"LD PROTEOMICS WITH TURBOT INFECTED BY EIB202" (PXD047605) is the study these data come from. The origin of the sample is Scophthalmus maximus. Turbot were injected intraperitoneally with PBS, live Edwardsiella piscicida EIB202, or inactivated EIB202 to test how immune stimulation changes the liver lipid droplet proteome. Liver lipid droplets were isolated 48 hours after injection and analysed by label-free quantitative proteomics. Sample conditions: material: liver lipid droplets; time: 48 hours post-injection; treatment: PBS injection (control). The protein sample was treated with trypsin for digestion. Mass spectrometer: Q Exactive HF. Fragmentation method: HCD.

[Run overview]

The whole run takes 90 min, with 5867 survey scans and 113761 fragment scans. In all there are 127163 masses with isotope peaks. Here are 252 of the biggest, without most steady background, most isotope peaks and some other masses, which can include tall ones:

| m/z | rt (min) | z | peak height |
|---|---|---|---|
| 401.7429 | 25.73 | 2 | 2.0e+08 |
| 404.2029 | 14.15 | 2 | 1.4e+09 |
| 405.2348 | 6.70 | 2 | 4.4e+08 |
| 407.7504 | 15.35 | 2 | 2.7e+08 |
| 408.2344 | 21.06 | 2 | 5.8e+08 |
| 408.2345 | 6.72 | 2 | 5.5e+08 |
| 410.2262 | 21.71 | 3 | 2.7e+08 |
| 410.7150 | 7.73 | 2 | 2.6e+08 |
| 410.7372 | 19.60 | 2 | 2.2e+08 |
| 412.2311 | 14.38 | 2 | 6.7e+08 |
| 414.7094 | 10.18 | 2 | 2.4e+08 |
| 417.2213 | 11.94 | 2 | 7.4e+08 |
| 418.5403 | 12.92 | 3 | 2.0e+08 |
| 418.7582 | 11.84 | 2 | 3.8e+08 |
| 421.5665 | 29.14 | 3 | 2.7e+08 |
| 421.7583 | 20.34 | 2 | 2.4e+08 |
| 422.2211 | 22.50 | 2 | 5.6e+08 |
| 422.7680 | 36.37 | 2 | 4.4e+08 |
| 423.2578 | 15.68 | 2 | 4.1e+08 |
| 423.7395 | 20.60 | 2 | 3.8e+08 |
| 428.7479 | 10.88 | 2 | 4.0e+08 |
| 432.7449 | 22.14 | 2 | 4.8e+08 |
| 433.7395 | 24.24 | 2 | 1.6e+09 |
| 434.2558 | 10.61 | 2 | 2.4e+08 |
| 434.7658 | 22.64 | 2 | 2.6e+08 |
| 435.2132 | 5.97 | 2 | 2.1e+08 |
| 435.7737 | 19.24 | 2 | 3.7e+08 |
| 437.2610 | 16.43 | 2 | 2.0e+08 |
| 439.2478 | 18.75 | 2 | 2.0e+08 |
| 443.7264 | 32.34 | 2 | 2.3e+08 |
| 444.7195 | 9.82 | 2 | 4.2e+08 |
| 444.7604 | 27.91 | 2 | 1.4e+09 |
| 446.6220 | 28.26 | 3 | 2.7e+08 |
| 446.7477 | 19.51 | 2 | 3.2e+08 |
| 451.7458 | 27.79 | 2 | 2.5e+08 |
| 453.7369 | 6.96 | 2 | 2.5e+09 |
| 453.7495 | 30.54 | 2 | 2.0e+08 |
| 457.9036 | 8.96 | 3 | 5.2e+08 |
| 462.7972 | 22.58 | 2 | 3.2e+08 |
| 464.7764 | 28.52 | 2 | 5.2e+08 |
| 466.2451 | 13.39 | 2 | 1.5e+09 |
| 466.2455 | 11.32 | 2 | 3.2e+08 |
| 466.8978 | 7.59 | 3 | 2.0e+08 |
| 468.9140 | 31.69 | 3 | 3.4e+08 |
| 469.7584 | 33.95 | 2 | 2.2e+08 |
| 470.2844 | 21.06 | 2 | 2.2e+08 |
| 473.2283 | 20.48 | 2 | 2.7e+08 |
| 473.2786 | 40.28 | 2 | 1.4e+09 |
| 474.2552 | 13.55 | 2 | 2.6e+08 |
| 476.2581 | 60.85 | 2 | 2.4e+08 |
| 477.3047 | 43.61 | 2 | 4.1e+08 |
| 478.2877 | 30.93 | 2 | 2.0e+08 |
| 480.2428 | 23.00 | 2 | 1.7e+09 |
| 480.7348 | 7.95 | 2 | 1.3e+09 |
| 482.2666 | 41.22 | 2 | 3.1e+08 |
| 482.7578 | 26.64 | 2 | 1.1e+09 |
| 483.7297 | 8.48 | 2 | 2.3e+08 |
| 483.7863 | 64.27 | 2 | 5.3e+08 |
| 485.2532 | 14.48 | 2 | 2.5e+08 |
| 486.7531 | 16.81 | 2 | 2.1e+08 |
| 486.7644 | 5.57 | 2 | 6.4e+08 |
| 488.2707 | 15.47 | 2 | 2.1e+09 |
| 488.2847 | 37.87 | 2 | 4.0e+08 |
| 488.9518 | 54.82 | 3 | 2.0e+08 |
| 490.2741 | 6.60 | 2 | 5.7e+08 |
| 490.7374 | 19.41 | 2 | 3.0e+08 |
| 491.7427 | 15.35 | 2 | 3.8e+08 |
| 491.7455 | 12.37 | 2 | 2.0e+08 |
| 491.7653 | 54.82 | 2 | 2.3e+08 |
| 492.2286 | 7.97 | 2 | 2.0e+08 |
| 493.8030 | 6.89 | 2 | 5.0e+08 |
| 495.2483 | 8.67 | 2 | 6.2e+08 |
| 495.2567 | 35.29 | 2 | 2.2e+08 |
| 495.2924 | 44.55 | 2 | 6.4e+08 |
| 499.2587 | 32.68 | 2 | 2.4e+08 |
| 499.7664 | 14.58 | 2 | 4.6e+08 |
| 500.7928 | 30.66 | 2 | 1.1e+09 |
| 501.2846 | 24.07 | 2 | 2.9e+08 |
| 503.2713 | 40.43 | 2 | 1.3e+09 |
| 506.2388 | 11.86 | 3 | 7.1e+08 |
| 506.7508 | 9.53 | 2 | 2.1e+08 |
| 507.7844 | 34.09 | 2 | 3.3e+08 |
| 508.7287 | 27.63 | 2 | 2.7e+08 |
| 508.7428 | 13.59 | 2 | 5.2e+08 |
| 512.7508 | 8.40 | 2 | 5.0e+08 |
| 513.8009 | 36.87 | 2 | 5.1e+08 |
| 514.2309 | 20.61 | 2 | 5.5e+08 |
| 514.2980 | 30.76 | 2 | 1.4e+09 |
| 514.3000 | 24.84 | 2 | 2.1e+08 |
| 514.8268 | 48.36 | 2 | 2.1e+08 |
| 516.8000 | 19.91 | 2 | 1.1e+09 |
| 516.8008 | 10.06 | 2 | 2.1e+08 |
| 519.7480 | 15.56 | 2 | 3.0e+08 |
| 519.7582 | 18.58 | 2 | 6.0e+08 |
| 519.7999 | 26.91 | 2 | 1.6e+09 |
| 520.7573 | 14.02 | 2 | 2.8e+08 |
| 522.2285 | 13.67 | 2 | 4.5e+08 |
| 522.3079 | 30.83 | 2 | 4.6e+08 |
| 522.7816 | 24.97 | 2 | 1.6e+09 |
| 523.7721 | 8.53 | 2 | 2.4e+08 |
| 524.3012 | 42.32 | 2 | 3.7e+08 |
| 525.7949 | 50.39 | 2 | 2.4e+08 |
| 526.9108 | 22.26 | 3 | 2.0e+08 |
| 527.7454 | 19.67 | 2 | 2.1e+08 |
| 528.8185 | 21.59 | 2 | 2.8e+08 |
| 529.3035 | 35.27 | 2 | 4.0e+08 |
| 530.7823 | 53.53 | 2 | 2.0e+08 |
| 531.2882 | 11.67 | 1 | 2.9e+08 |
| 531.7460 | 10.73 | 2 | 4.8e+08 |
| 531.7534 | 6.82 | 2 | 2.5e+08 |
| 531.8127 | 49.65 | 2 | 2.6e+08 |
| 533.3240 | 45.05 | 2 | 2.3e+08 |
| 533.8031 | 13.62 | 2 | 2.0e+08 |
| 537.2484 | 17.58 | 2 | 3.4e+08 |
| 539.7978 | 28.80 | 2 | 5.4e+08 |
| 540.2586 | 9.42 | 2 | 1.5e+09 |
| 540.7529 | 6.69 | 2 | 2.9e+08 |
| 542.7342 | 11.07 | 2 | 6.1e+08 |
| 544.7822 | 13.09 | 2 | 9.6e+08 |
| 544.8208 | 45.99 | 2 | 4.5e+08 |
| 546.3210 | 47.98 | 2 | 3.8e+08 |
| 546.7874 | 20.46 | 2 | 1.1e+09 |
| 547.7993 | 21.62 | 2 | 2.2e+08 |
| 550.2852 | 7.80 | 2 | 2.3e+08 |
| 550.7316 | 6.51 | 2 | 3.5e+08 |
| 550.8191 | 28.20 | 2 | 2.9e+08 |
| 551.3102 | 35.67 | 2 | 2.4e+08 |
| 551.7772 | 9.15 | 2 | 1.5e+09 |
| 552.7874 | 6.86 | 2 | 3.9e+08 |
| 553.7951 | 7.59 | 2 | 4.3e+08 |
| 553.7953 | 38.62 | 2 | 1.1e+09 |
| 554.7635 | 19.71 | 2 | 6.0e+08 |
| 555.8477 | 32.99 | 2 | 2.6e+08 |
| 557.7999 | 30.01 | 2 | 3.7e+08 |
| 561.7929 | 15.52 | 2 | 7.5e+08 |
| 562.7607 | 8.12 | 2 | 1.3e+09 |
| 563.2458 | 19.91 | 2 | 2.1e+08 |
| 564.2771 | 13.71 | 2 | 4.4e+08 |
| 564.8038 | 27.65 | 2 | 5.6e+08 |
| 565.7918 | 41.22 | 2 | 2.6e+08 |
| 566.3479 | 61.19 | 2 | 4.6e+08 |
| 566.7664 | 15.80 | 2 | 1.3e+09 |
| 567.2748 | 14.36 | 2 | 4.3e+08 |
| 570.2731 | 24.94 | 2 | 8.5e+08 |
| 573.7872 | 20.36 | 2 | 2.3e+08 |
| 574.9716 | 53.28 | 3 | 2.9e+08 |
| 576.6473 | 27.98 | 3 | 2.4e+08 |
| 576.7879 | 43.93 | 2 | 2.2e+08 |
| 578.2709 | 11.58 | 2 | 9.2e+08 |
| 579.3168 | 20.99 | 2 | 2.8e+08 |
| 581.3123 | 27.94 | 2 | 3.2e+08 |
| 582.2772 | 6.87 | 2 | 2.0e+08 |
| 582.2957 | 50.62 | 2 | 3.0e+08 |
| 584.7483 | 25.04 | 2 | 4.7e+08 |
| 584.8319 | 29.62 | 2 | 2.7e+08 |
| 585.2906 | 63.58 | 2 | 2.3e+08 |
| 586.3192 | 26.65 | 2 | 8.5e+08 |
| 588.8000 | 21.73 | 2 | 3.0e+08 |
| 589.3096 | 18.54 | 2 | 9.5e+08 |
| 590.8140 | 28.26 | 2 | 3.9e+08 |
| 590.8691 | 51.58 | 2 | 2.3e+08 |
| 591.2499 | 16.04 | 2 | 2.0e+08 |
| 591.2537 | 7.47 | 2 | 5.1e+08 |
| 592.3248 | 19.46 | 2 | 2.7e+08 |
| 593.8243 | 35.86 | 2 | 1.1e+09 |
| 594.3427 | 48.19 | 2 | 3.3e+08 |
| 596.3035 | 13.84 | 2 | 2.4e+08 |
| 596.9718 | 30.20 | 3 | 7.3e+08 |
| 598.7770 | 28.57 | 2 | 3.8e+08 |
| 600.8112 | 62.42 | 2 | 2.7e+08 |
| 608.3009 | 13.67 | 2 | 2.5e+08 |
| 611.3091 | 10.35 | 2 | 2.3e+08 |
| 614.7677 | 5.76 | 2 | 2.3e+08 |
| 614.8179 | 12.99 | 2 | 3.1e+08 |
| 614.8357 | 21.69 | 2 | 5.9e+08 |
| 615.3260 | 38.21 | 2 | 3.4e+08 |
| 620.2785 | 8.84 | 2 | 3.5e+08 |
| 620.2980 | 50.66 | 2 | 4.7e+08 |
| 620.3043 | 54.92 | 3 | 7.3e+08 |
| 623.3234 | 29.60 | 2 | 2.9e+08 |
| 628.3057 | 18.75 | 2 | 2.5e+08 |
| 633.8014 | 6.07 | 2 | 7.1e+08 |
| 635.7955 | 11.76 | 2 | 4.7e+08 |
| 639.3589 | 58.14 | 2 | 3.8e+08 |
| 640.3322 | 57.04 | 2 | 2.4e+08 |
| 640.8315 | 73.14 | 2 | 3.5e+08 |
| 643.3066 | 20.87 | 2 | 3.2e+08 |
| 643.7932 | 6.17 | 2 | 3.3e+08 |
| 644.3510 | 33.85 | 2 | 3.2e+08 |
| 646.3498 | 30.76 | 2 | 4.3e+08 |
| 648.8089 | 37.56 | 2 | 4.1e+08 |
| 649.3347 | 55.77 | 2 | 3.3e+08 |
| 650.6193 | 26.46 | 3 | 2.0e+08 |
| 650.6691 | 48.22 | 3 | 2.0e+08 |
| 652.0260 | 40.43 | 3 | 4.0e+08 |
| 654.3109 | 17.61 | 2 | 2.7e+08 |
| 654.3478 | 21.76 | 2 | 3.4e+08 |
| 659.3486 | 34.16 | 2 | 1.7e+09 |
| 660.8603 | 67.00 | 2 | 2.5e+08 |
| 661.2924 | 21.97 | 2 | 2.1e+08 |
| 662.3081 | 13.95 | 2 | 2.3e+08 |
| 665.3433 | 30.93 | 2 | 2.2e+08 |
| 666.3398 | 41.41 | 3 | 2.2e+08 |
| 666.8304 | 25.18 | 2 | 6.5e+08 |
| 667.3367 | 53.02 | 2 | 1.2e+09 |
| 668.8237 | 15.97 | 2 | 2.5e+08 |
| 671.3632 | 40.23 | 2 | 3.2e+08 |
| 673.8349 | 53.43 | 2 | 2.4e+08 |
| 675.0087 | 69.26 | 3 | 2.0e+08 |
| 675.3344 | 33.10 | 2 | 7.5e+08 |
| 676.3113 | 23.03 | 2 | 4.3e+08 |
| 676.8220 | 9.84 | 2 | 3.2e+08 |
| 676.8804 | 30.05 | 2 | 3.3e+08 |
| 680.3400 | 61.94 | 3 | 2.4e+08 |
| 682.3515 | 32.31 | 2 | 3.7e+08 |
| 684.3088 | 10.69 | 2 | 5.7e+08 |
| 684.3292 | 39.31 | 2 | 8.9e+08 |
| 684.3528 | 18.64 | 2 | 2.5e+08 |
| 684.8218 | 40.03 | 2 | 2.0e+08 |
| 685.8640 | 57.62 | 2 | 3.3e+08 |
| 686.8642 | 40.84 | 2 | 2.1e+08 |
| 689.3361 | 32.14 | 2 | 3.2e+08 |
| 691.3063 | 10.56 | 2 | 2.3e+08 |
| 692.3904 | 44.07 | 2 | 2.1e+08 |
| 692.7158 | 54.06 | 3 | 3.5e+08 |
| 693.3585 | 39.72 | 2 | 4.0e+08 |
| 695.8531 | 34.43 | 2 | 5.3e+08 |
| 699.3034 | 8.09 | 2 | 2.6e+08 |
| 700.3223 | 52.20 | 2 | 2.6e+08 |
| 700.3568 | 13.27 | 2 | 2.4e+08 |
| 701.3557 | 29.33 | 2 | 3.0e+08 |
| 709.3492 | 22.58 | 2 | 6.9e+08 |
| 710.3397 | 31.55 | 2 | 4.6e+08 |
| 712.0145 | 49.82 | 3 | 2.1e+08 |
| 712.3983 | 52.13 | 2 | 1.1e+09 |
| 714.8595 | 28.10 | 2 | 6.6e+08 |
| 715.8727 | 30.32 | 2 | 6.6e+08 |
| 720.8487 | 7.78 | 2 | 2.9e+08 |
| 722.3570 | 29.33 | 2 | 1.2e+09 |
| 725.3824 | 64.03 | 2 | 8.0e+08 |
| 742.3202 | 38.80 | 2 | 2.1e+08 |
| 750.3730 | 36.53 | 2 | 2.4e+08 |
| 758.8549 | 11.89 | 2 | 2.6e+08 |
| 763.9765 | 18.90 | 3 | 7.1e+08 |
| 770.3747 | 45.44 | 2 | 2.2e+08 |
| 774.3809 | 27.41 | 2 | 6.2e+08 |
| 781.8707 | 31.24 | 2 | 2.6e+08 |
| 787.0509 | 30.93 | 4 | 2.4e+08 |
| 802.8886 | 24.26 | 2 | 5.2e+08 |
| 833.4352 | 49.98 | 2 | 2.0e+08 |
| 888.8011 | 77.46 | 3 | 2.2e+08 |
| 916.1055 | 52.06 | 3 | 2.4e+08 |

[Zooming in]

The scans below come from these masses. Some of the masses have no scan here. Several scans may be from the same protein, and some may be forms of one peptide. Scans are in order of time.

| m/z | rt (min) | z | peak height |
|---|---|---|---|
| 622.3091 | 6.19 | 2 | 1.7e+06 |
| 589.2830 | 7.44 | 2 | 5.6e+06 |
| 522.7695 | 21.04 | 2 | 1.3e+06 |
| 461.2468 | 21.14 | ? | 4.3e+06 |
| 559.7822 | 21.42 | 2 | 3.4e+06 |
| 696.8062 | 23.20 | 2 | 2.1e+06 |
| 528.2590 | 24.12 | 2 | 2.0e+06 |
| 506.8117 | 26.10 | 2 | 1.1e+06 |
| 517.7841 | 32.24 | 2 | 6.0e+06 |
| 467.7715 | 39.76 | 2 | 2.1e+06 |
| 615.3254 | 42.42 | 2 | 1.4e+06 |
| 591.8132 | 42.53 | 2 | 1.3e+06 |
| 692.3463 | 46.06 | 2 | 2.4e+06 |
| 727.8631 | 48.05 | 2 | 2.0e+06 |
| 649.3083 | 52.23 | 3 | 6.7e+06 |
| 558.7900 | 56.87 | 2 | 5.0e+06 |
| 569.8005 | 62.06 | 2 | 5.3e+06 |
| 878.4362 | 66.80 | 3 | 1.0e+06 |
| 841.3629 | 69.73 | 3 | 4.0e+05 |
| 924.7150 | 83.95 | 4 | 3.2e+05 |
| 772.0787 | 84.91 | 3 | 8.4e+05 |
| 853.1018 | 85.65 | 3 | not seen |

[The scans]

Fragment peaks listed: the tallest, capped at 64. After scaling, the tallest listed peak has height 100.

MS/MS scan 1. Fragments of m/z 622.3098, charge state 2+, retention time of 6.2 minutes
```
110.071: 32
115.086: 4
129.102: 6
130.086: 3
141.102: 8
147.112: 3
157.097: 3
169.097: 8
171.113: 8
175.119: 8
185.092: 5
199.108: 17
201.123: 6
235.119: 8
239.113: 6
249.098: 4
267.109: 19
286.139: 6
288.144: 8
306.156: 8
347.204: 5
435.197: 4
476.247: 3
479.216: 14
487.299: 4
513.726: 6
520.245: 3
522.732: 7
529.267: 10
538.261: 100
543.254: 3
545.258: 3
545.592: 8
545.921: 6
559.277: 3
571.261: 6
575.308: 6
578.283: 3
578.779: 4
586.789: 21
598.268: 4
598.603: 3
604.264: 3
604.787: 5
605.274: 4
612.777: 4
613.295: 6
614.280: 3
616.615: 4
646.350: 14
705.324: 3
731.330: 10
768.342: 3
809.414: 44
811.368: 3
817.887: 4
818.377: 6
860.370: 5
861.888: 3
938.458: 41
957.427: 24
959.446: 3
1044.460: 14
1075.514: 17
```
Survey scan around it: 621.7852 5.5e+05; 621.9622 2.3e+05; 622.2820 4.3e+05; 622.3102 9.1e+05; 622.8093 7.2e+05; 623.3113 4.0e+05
Matched peaks:
mz,ion
110.071,H immonium
141.102,a(2)+
169.097,b(2)+
171.113,internal AV
175.119,y(1)+
235.119,internal PH
239.113,internal HE-CO
249.098,internal HE-H2O
267.109,internal HE
288.144,b(3)-H2O+
306.156,b(3)+
347.204,y(3)+
435.197,b(4)+
476.247,y(4)+
538.261,y(9)++
575.308,y(5)+
578.283,y(10)-NH3++
586.789,y(10)++
598.268,b(5)+
613.295,precursor-H2O++
646.350,y(6)+
809.414,y(7)+
938.458,y(8)+
1075.514,y(9)+
Proposed sequence: APHEYAVETAR
Certainty: confident
Probably mixed in: TPSPESDGAPER, charge 2, m/z 621.78; its peaks: b(2)+ 199.108, b(3)+ 286.139, y(7)+ 731.330, y(8)+ 860.370, y(9)+ 957.427, y(10)+ 1044.460

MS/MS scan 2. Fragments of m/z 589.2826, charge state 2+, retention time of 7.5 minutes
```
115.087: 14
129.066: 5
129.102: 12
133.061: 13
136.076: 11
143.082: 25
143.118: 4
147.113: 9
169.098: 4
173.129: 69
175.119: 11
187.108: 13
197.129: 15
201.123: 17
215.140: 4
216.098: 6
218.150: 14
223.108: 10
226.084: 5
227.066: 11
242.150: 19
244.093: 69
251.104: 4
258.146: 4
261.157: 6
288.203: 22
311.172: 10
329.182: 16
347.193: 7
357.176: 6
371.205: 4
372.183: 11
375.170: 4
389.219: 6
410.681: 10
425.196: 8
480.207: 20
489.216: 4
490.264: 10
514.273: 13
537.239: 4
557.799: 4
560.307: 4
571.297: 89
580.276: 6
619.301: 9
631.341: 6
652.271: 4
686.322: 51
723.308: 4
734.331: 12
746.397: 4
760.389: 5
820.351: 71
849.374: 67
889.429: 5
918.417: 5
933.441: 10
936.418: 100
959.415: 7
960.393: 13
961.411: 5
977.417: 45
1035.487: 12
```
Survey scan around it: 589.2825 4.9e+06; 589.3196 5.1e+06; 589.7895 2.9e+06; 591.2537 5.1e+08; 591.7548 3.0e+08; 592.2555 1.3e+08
Matched peaks:
mz,ion
115.087,a(2)+
136.076,Y immonium
143.082,b(2)+
169.098,internal VS-H2O
175.119,y(1)+
187.108,internal VS
223.108,internal SY-CO
242.150,b(3)+
251.104,internal SY
258.146,internal AVS
311.172,b(4)-H2O+
329.182,b(4)+
425.196,y(7)++
514.273,y(4)+
571.297,y(5)+
580.276,precursor-H2O++
686.322,y(6)+
936.418,y(8)+
1035.487,y(9)+
Proposed sequence: AAVSYDGPNQR
Certainty: confident
Probably mixed in: TVQDDESDLR, charge 2, m/z 589.27; its peaks: b(2)+ 201.123, y(2)+ 288.203, y(4)+ 490.264, y(5)+ 619.301, y(6)+ 734.331, y(8)+ 977.417

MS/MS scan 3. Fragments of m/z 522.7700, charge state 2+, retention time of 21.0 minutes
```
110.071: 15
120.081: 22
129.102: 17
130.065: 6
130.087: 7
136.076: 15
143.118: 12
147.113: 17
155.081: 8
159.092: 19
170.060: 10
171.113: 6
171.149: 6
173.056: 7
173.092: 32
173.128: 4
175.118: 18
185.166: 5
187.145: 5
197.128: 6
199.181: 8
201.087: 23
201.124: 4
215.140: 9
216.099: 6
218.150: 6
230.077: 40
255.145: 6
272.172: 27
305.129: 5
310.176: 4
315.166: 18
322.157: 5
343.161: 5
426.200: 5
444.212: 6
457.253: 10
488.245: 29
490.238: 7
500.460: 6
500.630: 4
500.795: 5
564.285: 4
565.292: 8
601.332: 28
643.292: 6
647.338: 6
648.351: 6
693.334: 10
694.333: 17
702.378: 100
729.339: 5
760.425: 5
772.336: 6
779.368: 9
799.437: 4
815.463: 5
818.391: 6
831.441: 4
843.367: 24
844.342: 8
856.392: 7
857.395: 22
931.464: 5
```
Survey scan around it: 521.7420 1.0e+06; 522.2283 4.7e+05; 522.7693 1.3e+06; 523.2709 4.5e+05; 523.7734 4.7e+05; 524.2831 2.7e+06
Matched peaks:
mz,ion
173.056,b(2)+
175.118,y(1)+
230.077,b(3)+
255.145,y(2)-NH3+
272.172,y(2)+
315.166,a(4)+
343.161,b(4)+
426.200,b(5)-H2O+
444.212,b(5)+
488.245,y(4)+
601.332,y(5)+
702.378,y(6)+
815.463,y(7)+
Proposed sequence: DGGITLSEPR
Certainty: confident

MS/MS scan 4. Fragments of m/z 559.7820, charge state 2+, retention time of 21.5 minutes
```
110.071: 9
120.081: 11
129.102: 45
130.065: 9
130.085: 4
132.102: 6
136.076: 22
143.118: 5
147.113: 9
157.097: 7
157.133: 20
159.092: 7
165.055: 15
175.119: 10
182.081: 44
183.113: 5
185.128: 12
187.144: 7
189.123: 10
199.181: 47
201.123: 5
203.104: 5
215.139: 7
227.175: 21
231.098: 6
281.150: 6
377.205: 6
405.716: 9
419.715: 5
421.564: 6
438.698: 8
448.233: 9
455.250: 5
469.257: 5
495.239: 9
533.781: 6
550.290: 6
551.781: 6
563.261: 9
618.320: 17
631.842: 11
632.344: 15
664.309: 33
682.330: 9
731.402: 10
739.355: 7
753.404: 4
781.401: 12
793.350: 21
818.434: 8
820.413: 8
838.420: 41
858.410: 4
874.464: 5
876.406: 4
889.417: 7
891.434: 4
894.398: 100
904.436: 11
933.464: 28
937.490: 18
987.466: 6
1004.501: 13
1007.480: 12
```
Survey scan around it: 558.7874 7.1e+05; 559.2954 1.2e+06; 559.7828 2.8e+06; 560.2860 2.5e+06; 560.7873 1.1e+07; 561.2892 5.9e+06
Matched peaks:
mz,ion
110.071,H immonium
136.076,Y immonium
159.092,W immonium
182.081,y(1)+
281.150,y(2)+
419.715,b(7)++
682.330,b(5)+
753.404,a(6)+
781.401,b(6)+
820.413,b(7)-H2O+
838.420,b(7)+
937.490,b(8)+
Proposed sequence: KHETWVGVY
Certainty: confident

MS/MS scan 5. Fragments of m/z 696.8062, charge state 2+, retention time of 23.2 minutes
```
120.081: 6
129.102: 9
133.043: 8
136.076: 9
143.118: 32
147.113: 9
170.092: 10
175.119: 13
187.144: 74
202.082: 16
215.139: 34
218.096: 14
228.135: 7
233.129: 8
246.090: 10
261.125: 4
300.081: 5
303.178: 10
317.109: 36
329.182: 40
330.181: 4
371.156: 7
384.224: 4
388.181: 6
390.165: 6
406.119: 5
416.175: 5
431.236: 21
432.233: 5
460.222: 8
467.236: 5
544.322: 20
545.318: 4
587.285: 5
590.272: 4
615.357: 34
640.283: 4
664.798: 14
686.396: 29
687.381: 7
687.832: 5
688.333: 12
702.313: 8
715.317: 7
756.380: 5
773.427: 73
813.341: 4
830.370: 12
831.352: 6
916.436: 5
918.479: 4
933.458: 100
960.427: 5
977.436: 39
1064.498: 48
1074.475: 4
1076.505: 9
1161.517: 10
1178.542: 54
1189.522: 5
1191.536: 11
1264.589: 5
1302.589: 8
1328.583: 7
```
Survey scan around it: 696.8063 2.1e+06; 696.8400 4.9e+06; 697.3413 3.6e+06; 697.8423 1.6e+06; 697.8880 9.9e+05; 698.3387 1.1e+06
Matched peaks:
mz,ion
120.081,F immonium
129.102,y(1)-H2O+
136.076,Y immonium
147.113,y(1)+
202.082,b(2)+
300.081,b(3)-NH3+
317.109,b(3)+
388.181,a(4)+
416.175,b(4)+
587.285,y(4)+
702.313,y(5)+
813.341,y(6)-NH3+
830.370,y(6)+
977.436,y(7)+
1076.505,y(8)+
1191.536,y(9)+
Proposed sequence: SNDVFQDNYYK
Certainty: confident
Probably mixed in: TLNMC(cam)SAALQQR, charge 2, m/z 696.84; its peaks: y(1)+ 175.119, b(2)+ 215.139, y(2)+ 303.178, b(3)+ 329.182, y(3)+ 431.236, b(4)+ 460.222, y(4)+ 544.322, y(5)+ 615.357, y(6)+ 686.396, y(7)+ 773.427, y(8)+ 933.458, y(9)+ 1064.498, y(10)+ 1178.542

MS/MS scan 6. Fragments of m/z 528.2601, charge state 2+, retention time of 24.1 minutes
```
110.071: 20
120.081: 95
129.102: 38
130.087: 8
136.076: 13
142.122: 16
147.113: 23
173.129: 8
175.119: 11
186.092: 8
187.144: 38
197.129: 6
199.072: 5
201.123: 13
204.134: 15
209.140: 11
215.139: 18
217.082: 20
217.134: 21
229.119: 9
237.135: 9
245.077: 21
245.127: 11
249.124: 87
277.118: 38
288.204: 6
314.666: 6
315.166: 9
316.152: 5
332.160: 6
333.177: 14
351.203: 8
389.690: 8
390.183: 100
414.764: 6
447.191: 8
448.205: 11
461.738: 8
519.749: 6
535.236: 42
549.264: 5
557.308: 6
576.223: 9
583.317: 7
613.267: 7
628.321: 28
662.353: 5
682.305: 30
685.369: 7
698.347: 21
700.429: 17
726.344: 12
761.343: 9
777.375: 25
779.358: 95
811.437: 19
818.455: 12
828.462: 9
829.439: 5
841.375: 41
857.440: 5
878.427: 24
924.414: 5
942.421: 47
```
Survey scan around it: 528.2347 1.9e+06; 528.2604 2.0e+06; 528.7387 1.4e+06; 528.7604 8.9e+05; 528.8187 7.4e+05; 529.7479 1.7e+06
Matched peaks:
mz,ion
120.081,F immonium
129.102,y(1)-H2O+
130.087,y(1)-NH3+
147.113,y(1)+
187.144,a(2)+
197.129,b(2)-H2O+
215.139,b(2)+
351.203,y(3)+
519.749,precursor-NH3++
549.264,y(5)-CH4SO+
613.267,y(5)+
662.353,y(6)-CH4SO+
726.344,y(6)+
777.375,y(7)-CH4SO+
841.375,y(7)+
878.427,y(8)-CH4SO+
924.414,y(8)-H2O+
942.421,y(8)+
Proposed sequence: ITDLM(ox)DGFK
Certainty: confident

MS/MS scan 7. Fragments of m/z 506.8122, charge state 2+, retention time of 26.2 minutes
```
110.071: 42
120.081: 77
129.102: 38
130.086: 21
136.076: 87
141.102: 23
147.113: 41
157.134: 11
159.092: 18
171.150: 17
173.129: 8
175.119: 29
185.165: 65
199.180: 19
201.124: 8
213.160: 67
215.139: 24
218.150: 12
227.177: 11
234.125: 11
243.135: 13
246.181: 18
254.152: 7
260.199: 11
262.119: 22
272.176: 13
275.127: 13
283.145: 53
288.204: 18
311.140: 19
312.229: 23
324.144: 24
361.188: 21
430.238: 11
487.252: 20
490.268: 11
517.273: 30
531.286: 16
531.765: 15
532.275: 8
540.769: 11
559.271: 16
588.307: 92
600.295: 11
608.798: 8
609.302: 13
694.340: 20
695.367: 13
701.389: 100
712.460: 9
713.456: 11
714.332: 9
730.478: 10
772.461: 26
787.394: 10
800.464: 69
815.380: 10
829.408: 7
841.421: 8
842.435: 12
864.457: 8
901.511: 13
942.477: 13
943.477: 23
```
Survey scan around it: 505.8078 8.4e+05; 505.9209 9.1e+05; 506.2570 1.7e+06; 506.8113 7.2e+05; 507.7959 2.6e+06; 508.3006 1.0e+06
Matched peaks:
mz,ion
175.119,y(1)+
185.165,a(2)+
213.160,b(2)+
312.229,b(3)+
430.238,y(4)+
517.273,y(5)+
588.307,y(6)+
701.389,y(7)+
800.464,y(8)+
Proposed sequence: LVVLASASPR
Certainty: confident

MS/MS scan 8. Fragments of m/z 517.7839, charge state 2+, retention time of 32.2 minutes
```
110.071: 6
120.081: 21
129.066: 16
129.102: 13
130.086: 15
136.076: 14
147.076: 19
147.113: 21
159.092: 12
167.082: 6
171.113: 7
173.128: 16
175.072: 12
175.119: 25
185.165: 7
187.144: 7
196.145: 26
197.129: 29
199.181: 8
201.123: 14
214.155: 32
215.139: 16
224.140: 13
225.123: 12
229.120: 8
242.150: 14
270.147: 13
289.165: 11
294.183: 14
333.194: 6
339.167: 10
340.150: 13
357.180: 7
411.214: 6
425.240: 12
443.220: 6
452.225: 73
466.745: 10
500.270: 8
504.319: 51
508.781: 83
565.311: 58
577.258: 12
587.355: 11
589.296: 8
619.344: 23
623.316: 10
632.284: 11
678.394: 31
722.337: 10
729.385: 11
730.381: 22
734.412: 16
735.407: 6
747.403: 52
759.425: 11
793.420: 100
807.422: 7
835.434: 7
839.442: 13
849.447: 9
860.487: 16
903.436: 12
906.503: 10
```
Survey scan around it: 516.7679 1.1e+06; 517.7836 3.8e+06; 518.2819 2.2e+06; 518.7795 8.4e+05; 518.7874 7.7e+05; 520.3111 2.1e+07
Matched peaks:
mz,ion
136.076,Y immonium
175.119,y(1)+
201.123,internal LD-CO
214.155,a(2)+
224.140,b(2)-H2O+
225.123,b(2)-NH3+
229.120,internal LD
242.150,b(2)+
289.165,y(2)+
339.167,b(3)-H2O+
340.150,b(3)-NH3+
357.180,b(3)+
452.225,y(3)+
508.781,precursor-H2O++
565.311,y(4)+
678.394,y(5)+
729.385,b(6)-NH3+
793.420,y(6)+
906.503,y(7)+
Proposed sequence: QLDLIYNR
Certainty: confident
Probably mixed in: SSIQDPLFK, charge 2, m/z 517.78; its peaks: y(1)+ 147.113, b(2)+ 175.072, y(2)+ 294.183, y(4)+ 504.319, y(5)+ 619.344, y(6)+ 747.403, y(7)+ 860.487

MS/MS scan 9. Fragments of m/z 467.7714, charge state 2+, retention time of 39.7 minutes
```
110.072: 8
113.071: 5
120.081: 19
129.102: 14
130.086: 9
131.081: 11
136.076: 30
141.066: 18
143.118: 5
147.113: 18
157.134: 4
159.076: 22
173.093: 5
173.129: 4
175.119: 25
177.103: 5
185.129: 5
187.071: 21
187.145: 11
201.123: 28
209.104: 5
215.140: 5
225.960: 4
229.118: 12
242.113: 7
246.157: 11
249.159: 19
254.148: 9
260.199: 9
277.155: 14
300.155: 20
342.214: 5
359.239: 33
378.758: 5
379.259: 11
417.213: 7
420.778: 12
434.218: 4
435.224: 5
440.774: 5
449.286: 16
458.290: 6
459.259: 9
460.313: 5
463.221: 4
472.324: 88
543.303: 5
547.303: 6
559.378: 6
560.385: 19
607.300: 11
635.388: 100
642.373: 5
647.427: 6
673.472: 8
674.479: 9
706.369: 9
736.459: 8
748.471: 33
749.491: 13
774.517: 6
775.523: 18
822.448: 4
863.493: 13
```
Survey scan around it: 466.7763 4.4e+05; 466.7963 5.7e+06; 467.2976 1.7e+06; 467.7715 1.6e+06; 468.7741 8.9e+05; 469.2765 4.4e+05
Matched peaks:
mz,ion
136.076,Y immonium
157.134,internal LA-CO
159.076,a(2)+
175.119,y(1)+
185.129,internal LA
187.071,b(2)+
201.123,internal DL-CO
229.118,internal DL
246.157,y(2)+
249.159,internal LY-CO
277.155,internal LY
300.155,b(3)+
342.214,y(3)-NH3+
359.239,y(3)+
435.224,a(4)+
459.259,precursor-NH3++
463.221,b(4)+
472.324,y(4)+
635.388,y(5)+
748.471,y(6)+
863.493,y(7)+
Proposed sequence: ADLYILAR
Certainty: confident

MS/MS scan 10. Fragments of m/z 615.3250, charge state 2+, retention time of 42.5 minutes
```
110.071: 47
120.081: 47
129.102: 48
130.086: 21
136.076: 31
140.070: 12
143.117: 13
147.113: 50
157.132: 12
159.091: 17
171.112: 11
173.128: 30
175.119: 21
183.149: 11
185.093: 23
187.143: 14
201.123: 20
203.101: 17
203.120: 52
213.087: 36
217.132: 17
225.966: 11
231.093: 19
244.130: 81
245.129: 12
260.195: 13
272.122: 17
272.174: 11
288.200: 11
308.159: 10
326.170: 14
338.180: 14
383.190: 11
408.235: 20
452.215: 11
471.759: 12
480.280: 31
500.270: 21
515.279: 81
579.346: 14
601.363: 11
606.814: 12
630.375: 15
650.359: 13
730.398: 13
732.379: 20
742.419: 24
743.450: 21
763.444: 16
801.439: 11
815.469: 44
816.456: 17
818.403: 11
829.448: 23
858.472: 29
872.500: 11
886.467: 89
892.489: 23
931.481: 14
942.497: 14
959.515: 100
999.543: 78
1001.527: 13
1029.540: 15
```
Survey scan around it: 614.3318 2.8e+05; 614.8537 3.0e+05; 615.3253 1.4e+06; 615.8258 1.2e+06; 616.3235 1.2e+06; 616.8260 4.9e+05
Matched peaks:
mz,ion
129.102,y(1)-H2O+
130.086,y(1)-NH3+
136.076,Y immonium
147.113,y(1)+
203.101,a(2)+
213.087,b(2)-H2O+
260.195,y(2)+
326.170,b(3)-H2O+
383.190,b(4)-H2O+
480.280,y(4)+
500.270,y(9)++
579.346,y(5)+
606.814,precursor-NH3++
742.419,y(6)+
829.448,y(7)+
886.467,y(8)+
999.543,y(9)+
Proposed sequence: ETLGSYVGYLK
Certainty: confident
Probably mixed in: TVHEILWGFK, charge 2, m/z 615.33; its peaks: b(2)+ 201.123, b(3)+ 338.180, y(5)+ 650.359, y(6)+ 763.444, y(7)+ 892.489

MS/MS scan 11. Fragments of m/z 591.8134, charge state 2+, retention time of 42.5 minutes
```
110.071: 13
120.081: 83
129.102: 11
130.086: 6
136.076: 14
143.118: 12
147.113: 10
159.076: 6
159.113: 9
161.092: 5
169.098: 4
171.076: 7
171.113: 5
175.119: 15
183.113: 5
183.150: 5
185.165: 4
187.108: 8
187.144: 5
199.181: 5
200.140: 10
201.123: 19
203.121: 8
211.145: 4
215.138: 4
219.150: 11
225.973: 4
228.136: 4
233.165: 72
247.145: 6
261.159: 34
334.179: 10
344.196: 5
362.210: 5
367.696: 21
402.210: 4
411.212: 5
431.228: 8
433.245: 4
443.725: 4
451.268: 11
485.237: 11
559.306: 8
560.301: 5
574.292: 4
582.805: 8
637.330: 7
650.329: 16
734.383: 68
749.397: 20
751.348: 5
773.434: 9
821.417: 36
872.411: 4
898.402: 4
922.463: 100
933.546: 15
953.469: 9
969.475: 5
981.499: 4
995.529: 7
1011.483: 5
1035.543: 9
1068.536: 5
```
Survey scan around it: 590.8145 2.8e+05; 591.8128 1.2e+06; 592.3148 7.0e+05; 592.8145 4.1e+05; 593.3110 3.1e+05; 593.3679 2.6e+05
Matched peaks:
mz,ion
120.081,F immonium
136.076,Y immonium
169.098,internal PA
175.119,y(1)+
187.144,internal LT-CO
215.138,internal LT
233.165,a(2)+
261.159,b(2)+
344.196,b(3)-H2O+
362.210,b(3)+
367.696,y(6)++
402.210,y(7)-H2O++
411.212,y(7)++
431.228,b(4)-H2O+
451.268,y(3)+
582.805,precursor-H2O++
637.330,y(5)+
734.383,y(6)+
821.417,y(7)+
922.463,y(8)+
1035.543,y(9)+
Proposed sequence: FLTSPADLYR
Certainty: confident

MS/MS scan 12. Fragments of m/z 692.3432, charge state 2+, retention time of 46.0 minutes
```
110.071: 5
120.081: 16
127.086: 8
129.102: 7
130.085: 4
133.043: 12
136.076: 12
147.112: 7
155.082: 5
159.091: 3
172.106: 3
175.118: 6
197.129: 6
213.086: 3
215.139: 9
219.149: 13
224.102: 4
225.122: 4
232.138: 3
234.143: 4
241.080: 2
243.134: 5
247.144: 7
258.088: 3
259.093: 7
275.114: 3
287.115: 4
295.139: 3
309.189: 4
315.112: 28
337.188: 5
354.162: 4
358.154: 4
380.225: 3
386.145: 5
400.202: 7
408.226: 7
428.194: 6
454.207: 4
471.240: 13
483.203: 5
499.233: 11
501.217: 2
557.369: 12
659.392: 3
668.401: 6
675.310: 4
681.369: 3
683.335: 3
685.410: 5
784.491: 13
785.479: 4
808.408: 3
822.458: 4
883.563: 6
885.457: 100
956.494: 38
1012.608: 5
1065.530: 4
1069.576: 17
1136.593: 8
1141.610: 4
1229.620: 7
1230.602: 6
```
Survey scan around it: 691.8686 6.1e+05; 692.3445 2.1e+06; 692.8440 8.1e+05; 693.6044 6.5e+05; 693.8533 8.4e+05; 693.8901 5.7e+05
Matched peaks:
mz,ion
127.086,a(2)+
133.043,C(cam) immonium
155.082,b(2)+
159.091,W immonium
175.118,y(1)+
232.138,y(2)+
258.088,internal PC(cam)
287.115,a(3)+
315.112,b(3)+
400.202,a(4)+
428.194,b(4)+
471.240,a(5)+
499.233,b(5)+
675.310,y(5)+
683.335,precursor-H2O++
885.457,y(7)+
956.494,y(8)+
1069.576,y(9)+
1229.620,y(10)+
Proposed sequence: GPC(cam)LAPLQWEGR
Certainty: confident

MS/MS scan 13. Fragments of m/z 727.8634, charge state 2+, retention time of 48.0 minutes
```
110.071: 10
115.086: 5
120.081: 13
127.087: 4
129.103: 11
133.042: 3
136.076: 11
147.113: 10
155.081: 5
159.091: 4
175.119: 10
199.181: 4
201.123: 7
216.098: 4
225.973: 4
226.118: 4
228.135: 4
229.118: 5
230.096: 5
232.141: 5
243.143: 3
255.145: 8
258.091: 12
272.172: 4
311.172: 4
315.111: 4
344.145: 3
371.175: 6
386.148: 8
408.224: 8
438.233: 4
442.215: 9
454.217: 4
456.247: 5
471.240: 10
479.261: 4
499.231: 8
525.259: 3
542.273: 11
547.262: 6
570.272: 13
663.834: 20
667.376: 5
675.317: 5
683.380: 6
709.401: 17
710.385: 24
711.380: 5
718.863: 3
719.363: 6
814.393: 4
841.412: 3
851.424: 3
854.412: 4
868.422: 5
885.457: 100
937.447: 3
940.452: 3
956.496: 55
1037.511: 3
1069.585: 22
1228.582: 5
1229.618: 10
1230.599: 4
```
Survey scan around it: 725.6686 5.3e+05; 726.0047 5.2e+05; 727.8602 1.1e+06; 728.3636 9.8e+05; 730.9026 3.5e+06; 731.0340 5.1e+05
Relative to scan 12, this peptide measures about 71.04 Da heavier. Recurring here: scan 12's y(1)+, y(2)+, y(5)+, y(7)+, y(8)+, y(9)+ and y(10)+. Moved by the same mass: that scan's b(2)+ to 226.118 (b(3)+ here), b(3)+ to 386.148 (b(4)+ here), b(4)+ to 499.231 (b(5)+ here), b(5)+ to 570.272 (b(6)+ here).
Matched peaks:
mz,ion
127.087,internal GP-CO
133.042,C(cam) immonium
155.081,internal GP
159.091,W immonium
175.119,y(1)+
226.118,b(3)+
230.096,internal PC(cam)-CO
232.141,y(2)+
258.091,internal PC(cam)
315.111,internal GPC(cam)
371.175,internal PC(cam)L
386.148,b(4)+
442.215,internal PC(cam)LA
471.240,a(5)+
499.231,b(5)+
542.273,a(6)+
547.262,y(4)+
570.272,b(6)+
663.834,y(11)++
675.317,y(5)+
718.863,precursor-H2O++
868.422,y(7)-NH3+
885.457,y(7)+
956.496,y(8)+
1069.585,y(9)+
1229.618,y(10)+
Proposed sequence: AGPC(cam)LAPLQWEGR
Certainty: confident

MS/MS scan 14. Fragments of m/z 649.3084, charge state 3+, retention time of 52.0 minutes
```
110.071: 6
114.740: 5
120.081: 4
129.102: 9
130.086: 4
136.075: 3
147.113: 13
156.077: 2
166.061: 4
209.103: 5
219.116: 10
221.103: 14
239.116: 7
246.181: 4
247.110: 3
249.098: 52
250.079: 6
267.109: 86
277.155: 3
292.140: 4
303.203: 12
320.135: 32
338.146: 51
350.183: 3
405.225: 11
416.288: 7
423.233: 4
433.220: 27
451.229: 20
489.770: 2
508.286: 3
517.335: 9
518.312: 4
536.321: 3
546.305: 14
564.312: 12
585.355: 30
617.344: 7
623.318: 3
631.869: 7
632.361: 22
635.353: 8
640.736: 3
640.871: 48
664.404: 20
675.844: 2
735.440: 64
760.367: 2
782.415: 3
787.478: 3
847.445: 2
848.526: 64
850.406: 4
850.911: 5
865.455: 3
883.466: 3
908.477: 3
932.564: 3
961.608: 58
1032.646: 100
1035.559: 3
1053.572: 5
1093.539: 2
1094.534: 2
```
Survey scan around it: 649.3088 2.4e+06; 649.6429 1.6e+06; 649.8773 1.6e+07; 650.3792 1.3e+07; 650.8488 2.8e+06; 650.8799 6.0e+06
Matched peaks: no assignments
Proposed sequence: unknown
Seems to contain ions of: EHALLAFTLGVK, charge 2, m/z 649.88; its peaks: y(1)+ 147.113, y(2)+ 246.181, b(2)+ 267.109, y(3)+ 303.203, b(3)+ 338.146, y(4)+ 416.288, b(4)+ 451.229, y(5)+ 517.335, b(5)+ 564.312, b(6)+ 635.353, y(6)+ 664.404, y(7)+ 735.440, b(7)+ 782.415, y(8)+ 848.526, b(8)+ 883.466, y(9)+ 961.608, y(10)+ 1032.646, b(10)+ 1053.572

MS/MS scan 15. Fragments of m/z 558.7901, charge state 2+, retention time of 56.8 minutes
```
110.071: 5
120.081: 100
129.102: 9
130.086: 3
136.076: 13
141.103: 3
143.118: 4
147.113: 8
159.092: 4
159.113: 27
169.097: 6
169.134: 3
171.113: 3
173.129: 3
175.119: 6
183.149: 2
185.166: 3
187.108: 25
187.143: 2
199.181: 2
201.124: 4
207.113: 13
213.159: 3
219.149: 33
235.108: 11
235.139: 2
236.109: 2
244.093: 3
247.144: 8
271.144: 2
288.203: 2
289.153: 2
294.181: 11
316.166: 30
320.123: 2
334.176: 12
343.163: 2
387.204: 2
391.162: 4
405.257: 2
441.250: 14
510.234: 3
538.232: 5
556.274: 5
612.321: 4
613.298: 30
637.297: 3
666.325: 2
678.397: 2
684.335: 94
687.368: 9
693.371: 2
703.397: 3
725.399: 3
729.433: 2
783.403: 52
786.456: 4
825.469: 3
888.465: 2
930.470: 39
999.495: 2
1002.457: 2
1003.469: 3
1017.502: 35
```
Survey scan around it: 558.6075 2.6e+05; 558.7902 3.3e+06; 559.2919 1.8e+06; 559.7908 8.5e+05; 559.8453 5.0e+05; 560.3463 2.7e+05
Matched peaks:
mz,ion
120.081,F immonium
129.102,y(1)-H2O+
130.086,y(1)-NH3+
143.118,internal VA-CO
147.113,y(1)+
159.113,a(2)+
169.097,b(2)-H2O+
171.113,internal VA
187.108,b(2)+
207.113,internal SF-CO
219.149,internal FV-CO
235.108,internal SF
236.109,internal SF 13C
244.093,internal AGD
247.144,internal FV
294.181,y(2)+
316.166,b(3)-H2O+
320.123,internal GDF
334.176,b(3)+
343.163,internal VAGD
391.162,internal AGDF
441.250,y(3)+
556.274,y(4)+
613.298,y(5)+
666.325,y(6)-H2O+
684.335,y(6)+
783.403,y(7)+
930.470,y(8)+
999.495,y(9)-H2O+
1017.502,y(9)+
Proposed sequence: VSFVAGDFFK
Certainty: confident

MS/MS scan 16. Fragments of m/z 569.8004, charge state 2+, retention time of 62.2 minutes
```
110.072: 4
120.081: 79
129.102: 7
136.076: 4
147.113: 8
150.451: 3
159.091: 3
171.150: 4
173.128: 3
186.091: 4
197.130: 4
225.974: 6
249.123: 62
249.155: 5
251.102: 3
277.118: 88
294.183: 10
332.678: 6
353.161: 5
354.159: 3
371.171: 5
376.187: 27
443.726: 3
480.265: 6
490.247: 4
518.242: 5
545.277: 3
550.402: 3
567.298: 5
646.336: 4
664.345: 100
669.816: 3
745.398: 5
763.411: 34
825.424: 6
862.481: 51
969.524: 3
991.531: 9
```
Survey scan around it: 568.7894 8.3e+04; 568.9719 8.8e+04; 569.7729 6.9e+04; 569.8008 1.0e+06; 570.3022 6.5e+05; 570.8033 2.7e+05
Matched peaks:
mz,ion
120.081,F immonium
129.102,y(1)-H2O+
147.113,y(1)+
159.091,W immonium
197.130,internal VP
249.123,a(2)+
277.118,b(2)+
294.183,y(2)+
332.678,y(5)++
353.161,internal PSW-H2O
371.171,internal PSW
376.187,b(3)+
480.265,y(3)+
518.242,internal PSWF
567.298,y(4)+
646.336,y(5)-H2O+
664.345,y(5)+
745.398,y(6)-H2O+
763.411,y(6)+
862.481,y(7)+
991.531,y(8)+
Proposed sequence: FEVVPSWFK
Certainty: confident

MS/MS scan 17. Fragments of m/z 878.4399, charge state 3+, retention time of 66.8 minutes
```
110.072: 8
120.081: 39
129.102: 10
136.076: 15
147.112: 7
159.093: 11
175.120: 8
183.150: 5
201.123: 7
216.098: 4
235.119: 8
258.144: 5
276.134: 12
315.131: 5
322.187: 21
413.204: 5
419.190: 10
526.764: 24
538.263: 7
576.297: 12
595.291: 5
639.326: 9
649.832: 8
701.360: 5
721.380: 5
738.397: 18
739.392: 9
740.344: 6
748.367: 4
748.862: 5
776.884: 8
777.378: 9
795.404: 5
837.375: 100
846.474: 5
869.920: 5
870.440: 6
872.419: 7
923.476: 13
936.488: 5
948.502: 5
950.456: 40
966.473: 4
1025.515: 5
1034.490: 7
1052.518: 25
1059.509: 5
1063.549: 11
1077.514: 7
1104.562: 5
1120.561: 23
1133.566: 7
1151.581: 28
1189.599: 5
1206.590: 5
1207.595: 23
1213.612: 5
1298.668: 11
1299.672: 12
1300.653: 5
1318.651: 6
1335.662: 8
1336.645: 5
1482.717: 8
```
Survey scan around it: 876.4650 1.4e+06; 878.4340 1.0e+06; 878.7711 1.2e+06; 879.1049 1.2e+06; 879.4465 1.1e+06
Matched peaks:
mz,ion
110.072,H immonium
120.081,F immonium
175.120,y(1)+
216.098,internal QS
235.119,b(2)+
258.144,internal ASV
276.134,internal FQ
315.131,internal GQE
322.187,y(2)+
413.204,internal IPSD
419.190,y(7)++
526.764,b(10)++
538.263,y(4)+
576.297,b(11)++
595.291,y(11)-H2O++
639.326,b(6)+
649.832,b(12)++
738.397,b(7)+
748.367,b(14)-H2O++
748.862,b(14)-NH3++
776.884,b(15)-H2O++
777.378,b(15)-NH3++
795.404,b(8)+
837.375,y(7)+
872.419,precursor-H2O+++
923.476,b(9)+
950.456,y(8)+
1034.490,b(10)-H2O+
1052.518,b(10)+
1063.549,y(9)+
1120.561,y(10)+
1133.566,b(11)-H2O+
1151.581,b(11)+
1189.599,y(11)-H2O+
1207.595,y(11)+
1298.668,b(12)+
1299.672,b(12)+ 13C
1318.651,y(12)-NH3+
1335.662,y(12)+
1482.717,y(13)+
Proposed sequence: HPFASVVGQEVFQSGIIPSDTDFR
Certainty: confident

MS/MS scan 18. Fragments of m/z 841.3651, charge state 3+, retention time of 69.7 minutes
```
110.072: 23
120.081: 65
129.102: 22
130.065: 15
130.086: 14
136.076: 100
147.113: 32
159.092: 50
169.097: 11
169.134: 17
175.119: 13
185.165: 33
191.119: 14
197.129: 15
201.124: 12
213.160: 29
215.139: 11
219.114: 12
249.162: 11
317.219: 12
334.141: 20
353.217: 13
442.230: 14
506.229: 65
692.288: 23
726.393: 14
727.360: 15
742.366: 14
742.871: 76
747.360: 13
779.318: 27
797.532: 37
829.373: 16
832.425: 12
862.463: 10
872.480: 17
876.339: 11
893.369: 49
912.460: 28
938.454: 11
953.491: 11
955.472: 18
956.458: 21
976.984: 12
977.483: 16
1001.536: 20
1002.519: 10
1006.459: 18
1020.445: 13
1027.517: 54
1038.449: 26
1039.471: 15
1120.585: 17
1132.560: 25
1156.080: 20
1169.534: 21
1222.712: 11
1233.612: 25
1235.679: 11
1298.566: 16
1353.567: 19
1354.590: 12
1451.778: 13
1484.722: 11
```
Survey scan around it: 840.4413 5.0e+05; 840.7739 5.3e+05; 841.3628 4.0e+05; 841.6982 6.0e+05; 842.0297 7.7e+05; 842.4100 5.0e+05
Matched peaks:
mz,ion
120.081,F immonium
129.102,y(1)-H2O+
130.086,y(1)-NH3+
136.076,Y immonium
147.113,y(1)+
159.092,W immonium
191.119,a(2)+
201.124,internal LS
219.114,b(2)+
334.141,b(3)+
442.230,y(4)-CH4SO+
506.229,y(4)+
692.288,y(6)+
779.318,y(7)+
829.373,y(8)-CH4SO+
876.339,y(8)-NH3+
893.369,y(8)+
1006.459,y(9)+
1020.445,b(9)-H2O+
1038.449,b(9)+
1169.534,y(10)+
1298.566,y(11)+
1353.567,b(11)+
Proposed sequence: FADLSEDM(ox)LWEYINSGEPM(ox)DK
Certainty: confident

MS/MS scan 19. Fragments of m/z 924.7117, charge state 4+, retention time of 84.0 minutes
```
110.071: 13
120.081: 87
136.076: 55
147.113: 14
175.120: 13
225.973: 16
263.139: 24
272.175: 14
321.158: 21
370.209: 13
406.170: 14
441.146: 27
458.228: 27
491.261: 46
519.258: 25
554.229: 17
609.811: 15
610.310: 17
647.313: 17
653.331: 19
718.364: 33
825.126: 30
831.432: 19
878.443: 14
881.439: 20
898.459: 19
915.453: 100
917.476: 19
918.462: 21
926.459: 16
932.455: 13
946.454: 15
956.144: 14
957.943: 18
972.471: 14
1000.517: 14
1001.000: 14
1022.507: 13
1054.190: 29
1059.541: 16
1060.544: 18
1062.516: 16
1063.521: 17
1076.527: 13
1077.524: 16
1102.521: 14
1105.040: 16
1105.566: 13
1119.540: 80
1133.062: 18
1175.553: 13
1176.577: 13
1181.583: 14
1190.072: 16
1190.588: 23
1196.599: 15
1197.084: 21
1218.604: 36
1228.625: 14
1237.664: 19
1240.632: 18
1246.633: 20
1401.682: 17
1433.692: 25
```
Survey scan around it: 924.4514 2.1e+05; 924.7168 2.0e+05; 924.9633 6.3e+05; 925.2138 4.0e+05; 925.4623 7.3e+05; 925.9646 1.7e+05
Matched peaks:
mz,ion
110.071,H immonium
120.081,F immonium
136.076,Y immonium
147.113,y(1)+
263.139,internal YV
370.209,internal GIQA
406.170,b(5)+
458.228,y(7)++
491.261,a(6)+
519.258,b(6)+
609.811,y(10)++
610.310,y(10)++ 13C
647.313,b(7)+
718.364,b(8)+
831.432,b(9)+
878.443,y(31)++++
915.453,y(7)+
932.455,y(16)++
1001.000,y(17)++
1062.516,y(8)+
1063.521,y(8)+ 13C
1076.527,b(21)++
1102.521,y(9)-NH3+
1119.540,y(9)+
1133.062,b(22)++
1181.583,b(23)-NH3++
1190.072,b(23)++
1196.599,y(20)++
1218.604,y(10)+
1433.692,b(15)+
Proposed sequence: AGGYGIQALGGM(ox)LVEYVHGDFLNVVGFPLNHFC(cam)K
Certainty: confident

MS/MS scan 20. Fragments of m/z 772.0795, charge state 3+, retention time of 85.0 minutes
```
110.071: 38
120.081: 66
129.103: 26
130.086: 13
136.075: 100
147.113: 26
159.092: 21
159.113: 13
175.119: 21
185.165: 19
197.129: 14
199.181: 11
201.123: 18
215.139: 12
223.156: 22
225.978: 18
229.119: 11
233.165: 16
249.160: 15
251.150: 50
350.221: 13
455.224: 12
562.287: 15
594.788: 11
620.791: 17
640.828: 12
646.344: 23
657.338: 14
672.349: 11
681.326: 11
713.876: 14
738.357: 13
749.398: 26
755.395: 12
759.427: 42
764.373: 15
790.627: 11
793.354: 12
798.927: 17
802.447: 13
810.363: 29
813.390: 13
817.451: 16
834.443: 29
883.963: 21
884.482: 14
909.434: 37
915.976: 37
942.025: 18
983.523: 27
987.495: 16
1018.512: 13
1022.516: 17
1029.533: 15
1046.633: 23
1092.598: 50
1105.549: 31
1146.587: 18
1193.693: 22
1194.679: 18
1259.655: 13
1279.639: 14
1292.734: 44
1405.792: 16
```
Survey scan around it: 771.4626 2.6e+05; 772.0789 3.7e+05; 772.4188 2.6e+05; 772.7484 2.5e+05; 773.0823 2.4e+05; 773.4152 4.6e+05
Matched peaks:
mz,ion
129.103,y(1)-H2O+
130.086,y(1)-NH3+
136.075,Y immonium
147.113,y(1)+
197.129,b(2)+
646.344,y(5)+
681.326,b(7)+
759.427,y(6)+
810.363,b(8)+
817.451,y(14)++
909.434,b(9)+
1022.516,b(10)+
1092.598,y(9)+
1105.549,b(11)-H2O+
1279.639,b(13)+
1405.792,y(12)+
Proposed sequence: PVGSPENEVLTVGYLLEQIEK
Certainty: confident

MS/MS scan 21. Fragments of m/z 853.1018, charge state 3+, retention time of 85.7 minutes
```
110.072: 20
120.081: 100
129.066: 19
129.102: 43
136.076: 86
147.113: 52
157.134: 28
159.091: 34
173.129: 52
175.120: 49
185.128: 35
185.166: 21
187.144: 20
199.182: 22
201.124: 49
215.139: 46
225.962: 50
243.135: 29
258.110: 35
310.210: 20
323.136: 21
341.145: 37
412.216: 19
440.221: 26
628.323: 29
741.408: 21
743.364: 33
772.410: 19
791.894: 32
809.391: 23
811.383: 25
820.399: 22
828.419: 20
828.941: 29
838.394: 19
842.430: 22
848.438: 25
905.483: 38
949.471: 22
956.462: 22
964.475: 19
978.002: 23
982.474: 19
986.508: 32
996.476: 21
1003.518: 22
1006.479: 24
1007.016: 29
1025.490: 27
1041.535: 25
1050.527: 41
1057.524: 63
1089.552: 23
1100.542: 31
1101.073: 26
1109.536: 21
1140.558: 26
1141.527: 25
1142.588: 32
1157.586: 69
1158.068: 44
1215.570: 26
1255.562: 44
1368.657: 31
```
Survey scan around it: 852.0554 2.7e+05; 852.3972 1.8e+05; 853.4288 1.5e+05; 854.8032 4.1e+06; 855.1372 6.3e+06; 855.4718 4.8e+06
Matched peaks:
mz,ion
110.072,H immonium
136.076,Y immonium
175.120,y(1)+
258.110,b(2)+
341.145,b(3)-H2O+
440.221,b(4)-H2O+
791.894,y(13)++
811.383,y(6)+
848.438,y(14)++
978.002,y(16)-NH3++
986.508,y(16)++
1041.535,y(17)-H2O++
1050.527,y(17)++
1140.558,y(9)+
1255.562,y(10)+
1368.657,y(11)+
Proposed sequence: EQTVQYILTLIDDTLQENHQR
Certainty: confident

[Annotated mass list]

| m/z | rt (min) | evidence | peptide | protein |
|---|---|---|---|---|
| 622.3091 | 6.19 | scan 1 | APHEYAVETAR | Putative N-acetylserotonin O-methyltransferase-like protein-like (A0A2U9CEZ4) |
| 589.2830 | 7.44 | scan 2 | AAVSYDGPNQR | Mammalian ependymin-related protein 1 (A0A6A4TME5) |
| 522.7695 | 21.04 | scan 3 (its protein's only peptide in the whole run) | DGGITLSEPR | Large ribosomal subunit protein uL18m (A0A2U9C6D5) (rests on one peptide) |
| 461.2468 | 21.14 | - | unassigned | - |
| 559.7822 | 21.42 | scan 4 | KHETWVGVY | Mammalian ependymin-related protein 1 (A0A6A4TME5) |
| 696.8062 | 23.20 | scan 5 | SNDVFQDNYYK | Putative N-acetylserotonin O-methyltransferase-like protein-like (A0A2U9CEZ4) |
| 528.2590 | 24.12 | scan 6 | ITDLM(ox)DGFK | Putative N-acetylserotonin O-methyltransferase-like protein-like (A0A2U9CEZ4) |
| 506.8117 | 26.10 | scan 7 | LVVLASASPR | Putative N-acetylserotonin O-methyltransferase-like protein-like (A0A2U9CEZ4) |
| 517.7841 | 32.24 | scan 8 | QLDLIYNR | Putative N-acetylserotonin O-methyltransferase-like protein-like (A0A2U9CEZ4) |
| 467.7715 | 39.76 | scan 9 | ADLYILAR | Putative N-acetylserotonin O-methyltransferase-like protein-like (A0A2U9CEZ4) |
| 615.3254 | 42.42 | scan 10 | ETLGSYVGYLK | Putative activator of 90 kDa heat shock protein ATPase-like 1 (A0A2U9CHA7) |
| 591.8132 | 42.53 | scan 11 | FLTSPADLYR | Putative activator of 90 kDa heat shock protein ATPase-like 1 (A0A2U9CHA7) |
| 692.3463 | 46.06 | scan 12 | GPC(cam)LAPLQWEGR | Mammalian ependymin-related protein 1 (A0A6A4TME5) |
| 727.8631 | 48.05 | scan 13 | AGPC(cam)LAPLQWEGR | Mammalian ependymin-related protein 1 (A0A6A4TME5) |
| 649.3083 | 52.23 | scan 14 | unassigned | - |
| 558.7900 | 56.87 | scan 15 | VSFVAGDFFK | Putative N-acetylserotonin O-methyltransferase-like protein-like (A0A2U9CEZ4) |
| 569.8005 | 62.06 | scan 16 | FEVVPSWFK | Putative N-acetylserotonin O-methyltransferase-like protein-like (A0A2U9CEZ4) |
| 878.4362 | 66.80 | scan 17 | HPFASVVGQEVFQSGIIPSDTDFR | Endoplasmic reticulum metallopeptidase 1 (A0A8D3BNH9) |
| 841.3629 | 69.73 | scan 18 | FADLSEDM(ox)LWEYINSGEPM(ox)DK | Putative N-acetylserotonin O-methyltransferase-like protein-like (A0A2U9CEZ4) |
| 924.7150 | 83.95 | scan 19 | AGGYGIQALGGM(ox)LVEYVHGDFLNVVGFPLNHFC(cam)K | Putative N-acetylserotonin O-methyltransferase-like protein-like (A0A2U9CEZ4) |
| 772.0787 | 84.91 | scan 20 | PVGSPENEVLTVGYLLEQIEK | Endoplasmic reticulum metallopeptidase 1 (A0A8D3BNH9) |
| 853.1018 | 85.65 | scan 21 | EQTVQYILTLIDDTLQENHQR | ATP6V1H |

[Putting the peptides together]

- Scans 1, 5, 6, 7, 8, 9, 15, 16, 18 and 19: 10 peptides of Putative N-acetylserotonin O-methyltransferase-like protein-like (SMAX5B_018385, A0A2U9CEZ4). These scans cover residues 354-363, 375-383, 393-403, 493-555, 697-705, 824-834, 916-925 and 931-938 of its 1039 residues.
- Scans 2, 4, 12 and 13: 4 peptides of Mammalian ependymin-related protein 1 (F2P81_000118, A0A6A4TME5). These scans cover residues 30-42, 56-66 and 150-158 of its 214 residues.
- Scans 10 and 11: 2 peptides of Putative activator of 90 kDa heat shock protein ATPase-like 1 (SMAX5B_009143, A0A2U9CHA7). These scans cover residues 146-156 and 216-225 of its 354 residues.
- Scans 17 and 20: 2 peptides of Endoplasmic reticulum metallopeptidase 1 (LOC118284596, A0A8D3BNH9). These scans cover residues 106-126 and 289-312 of its 889 residues.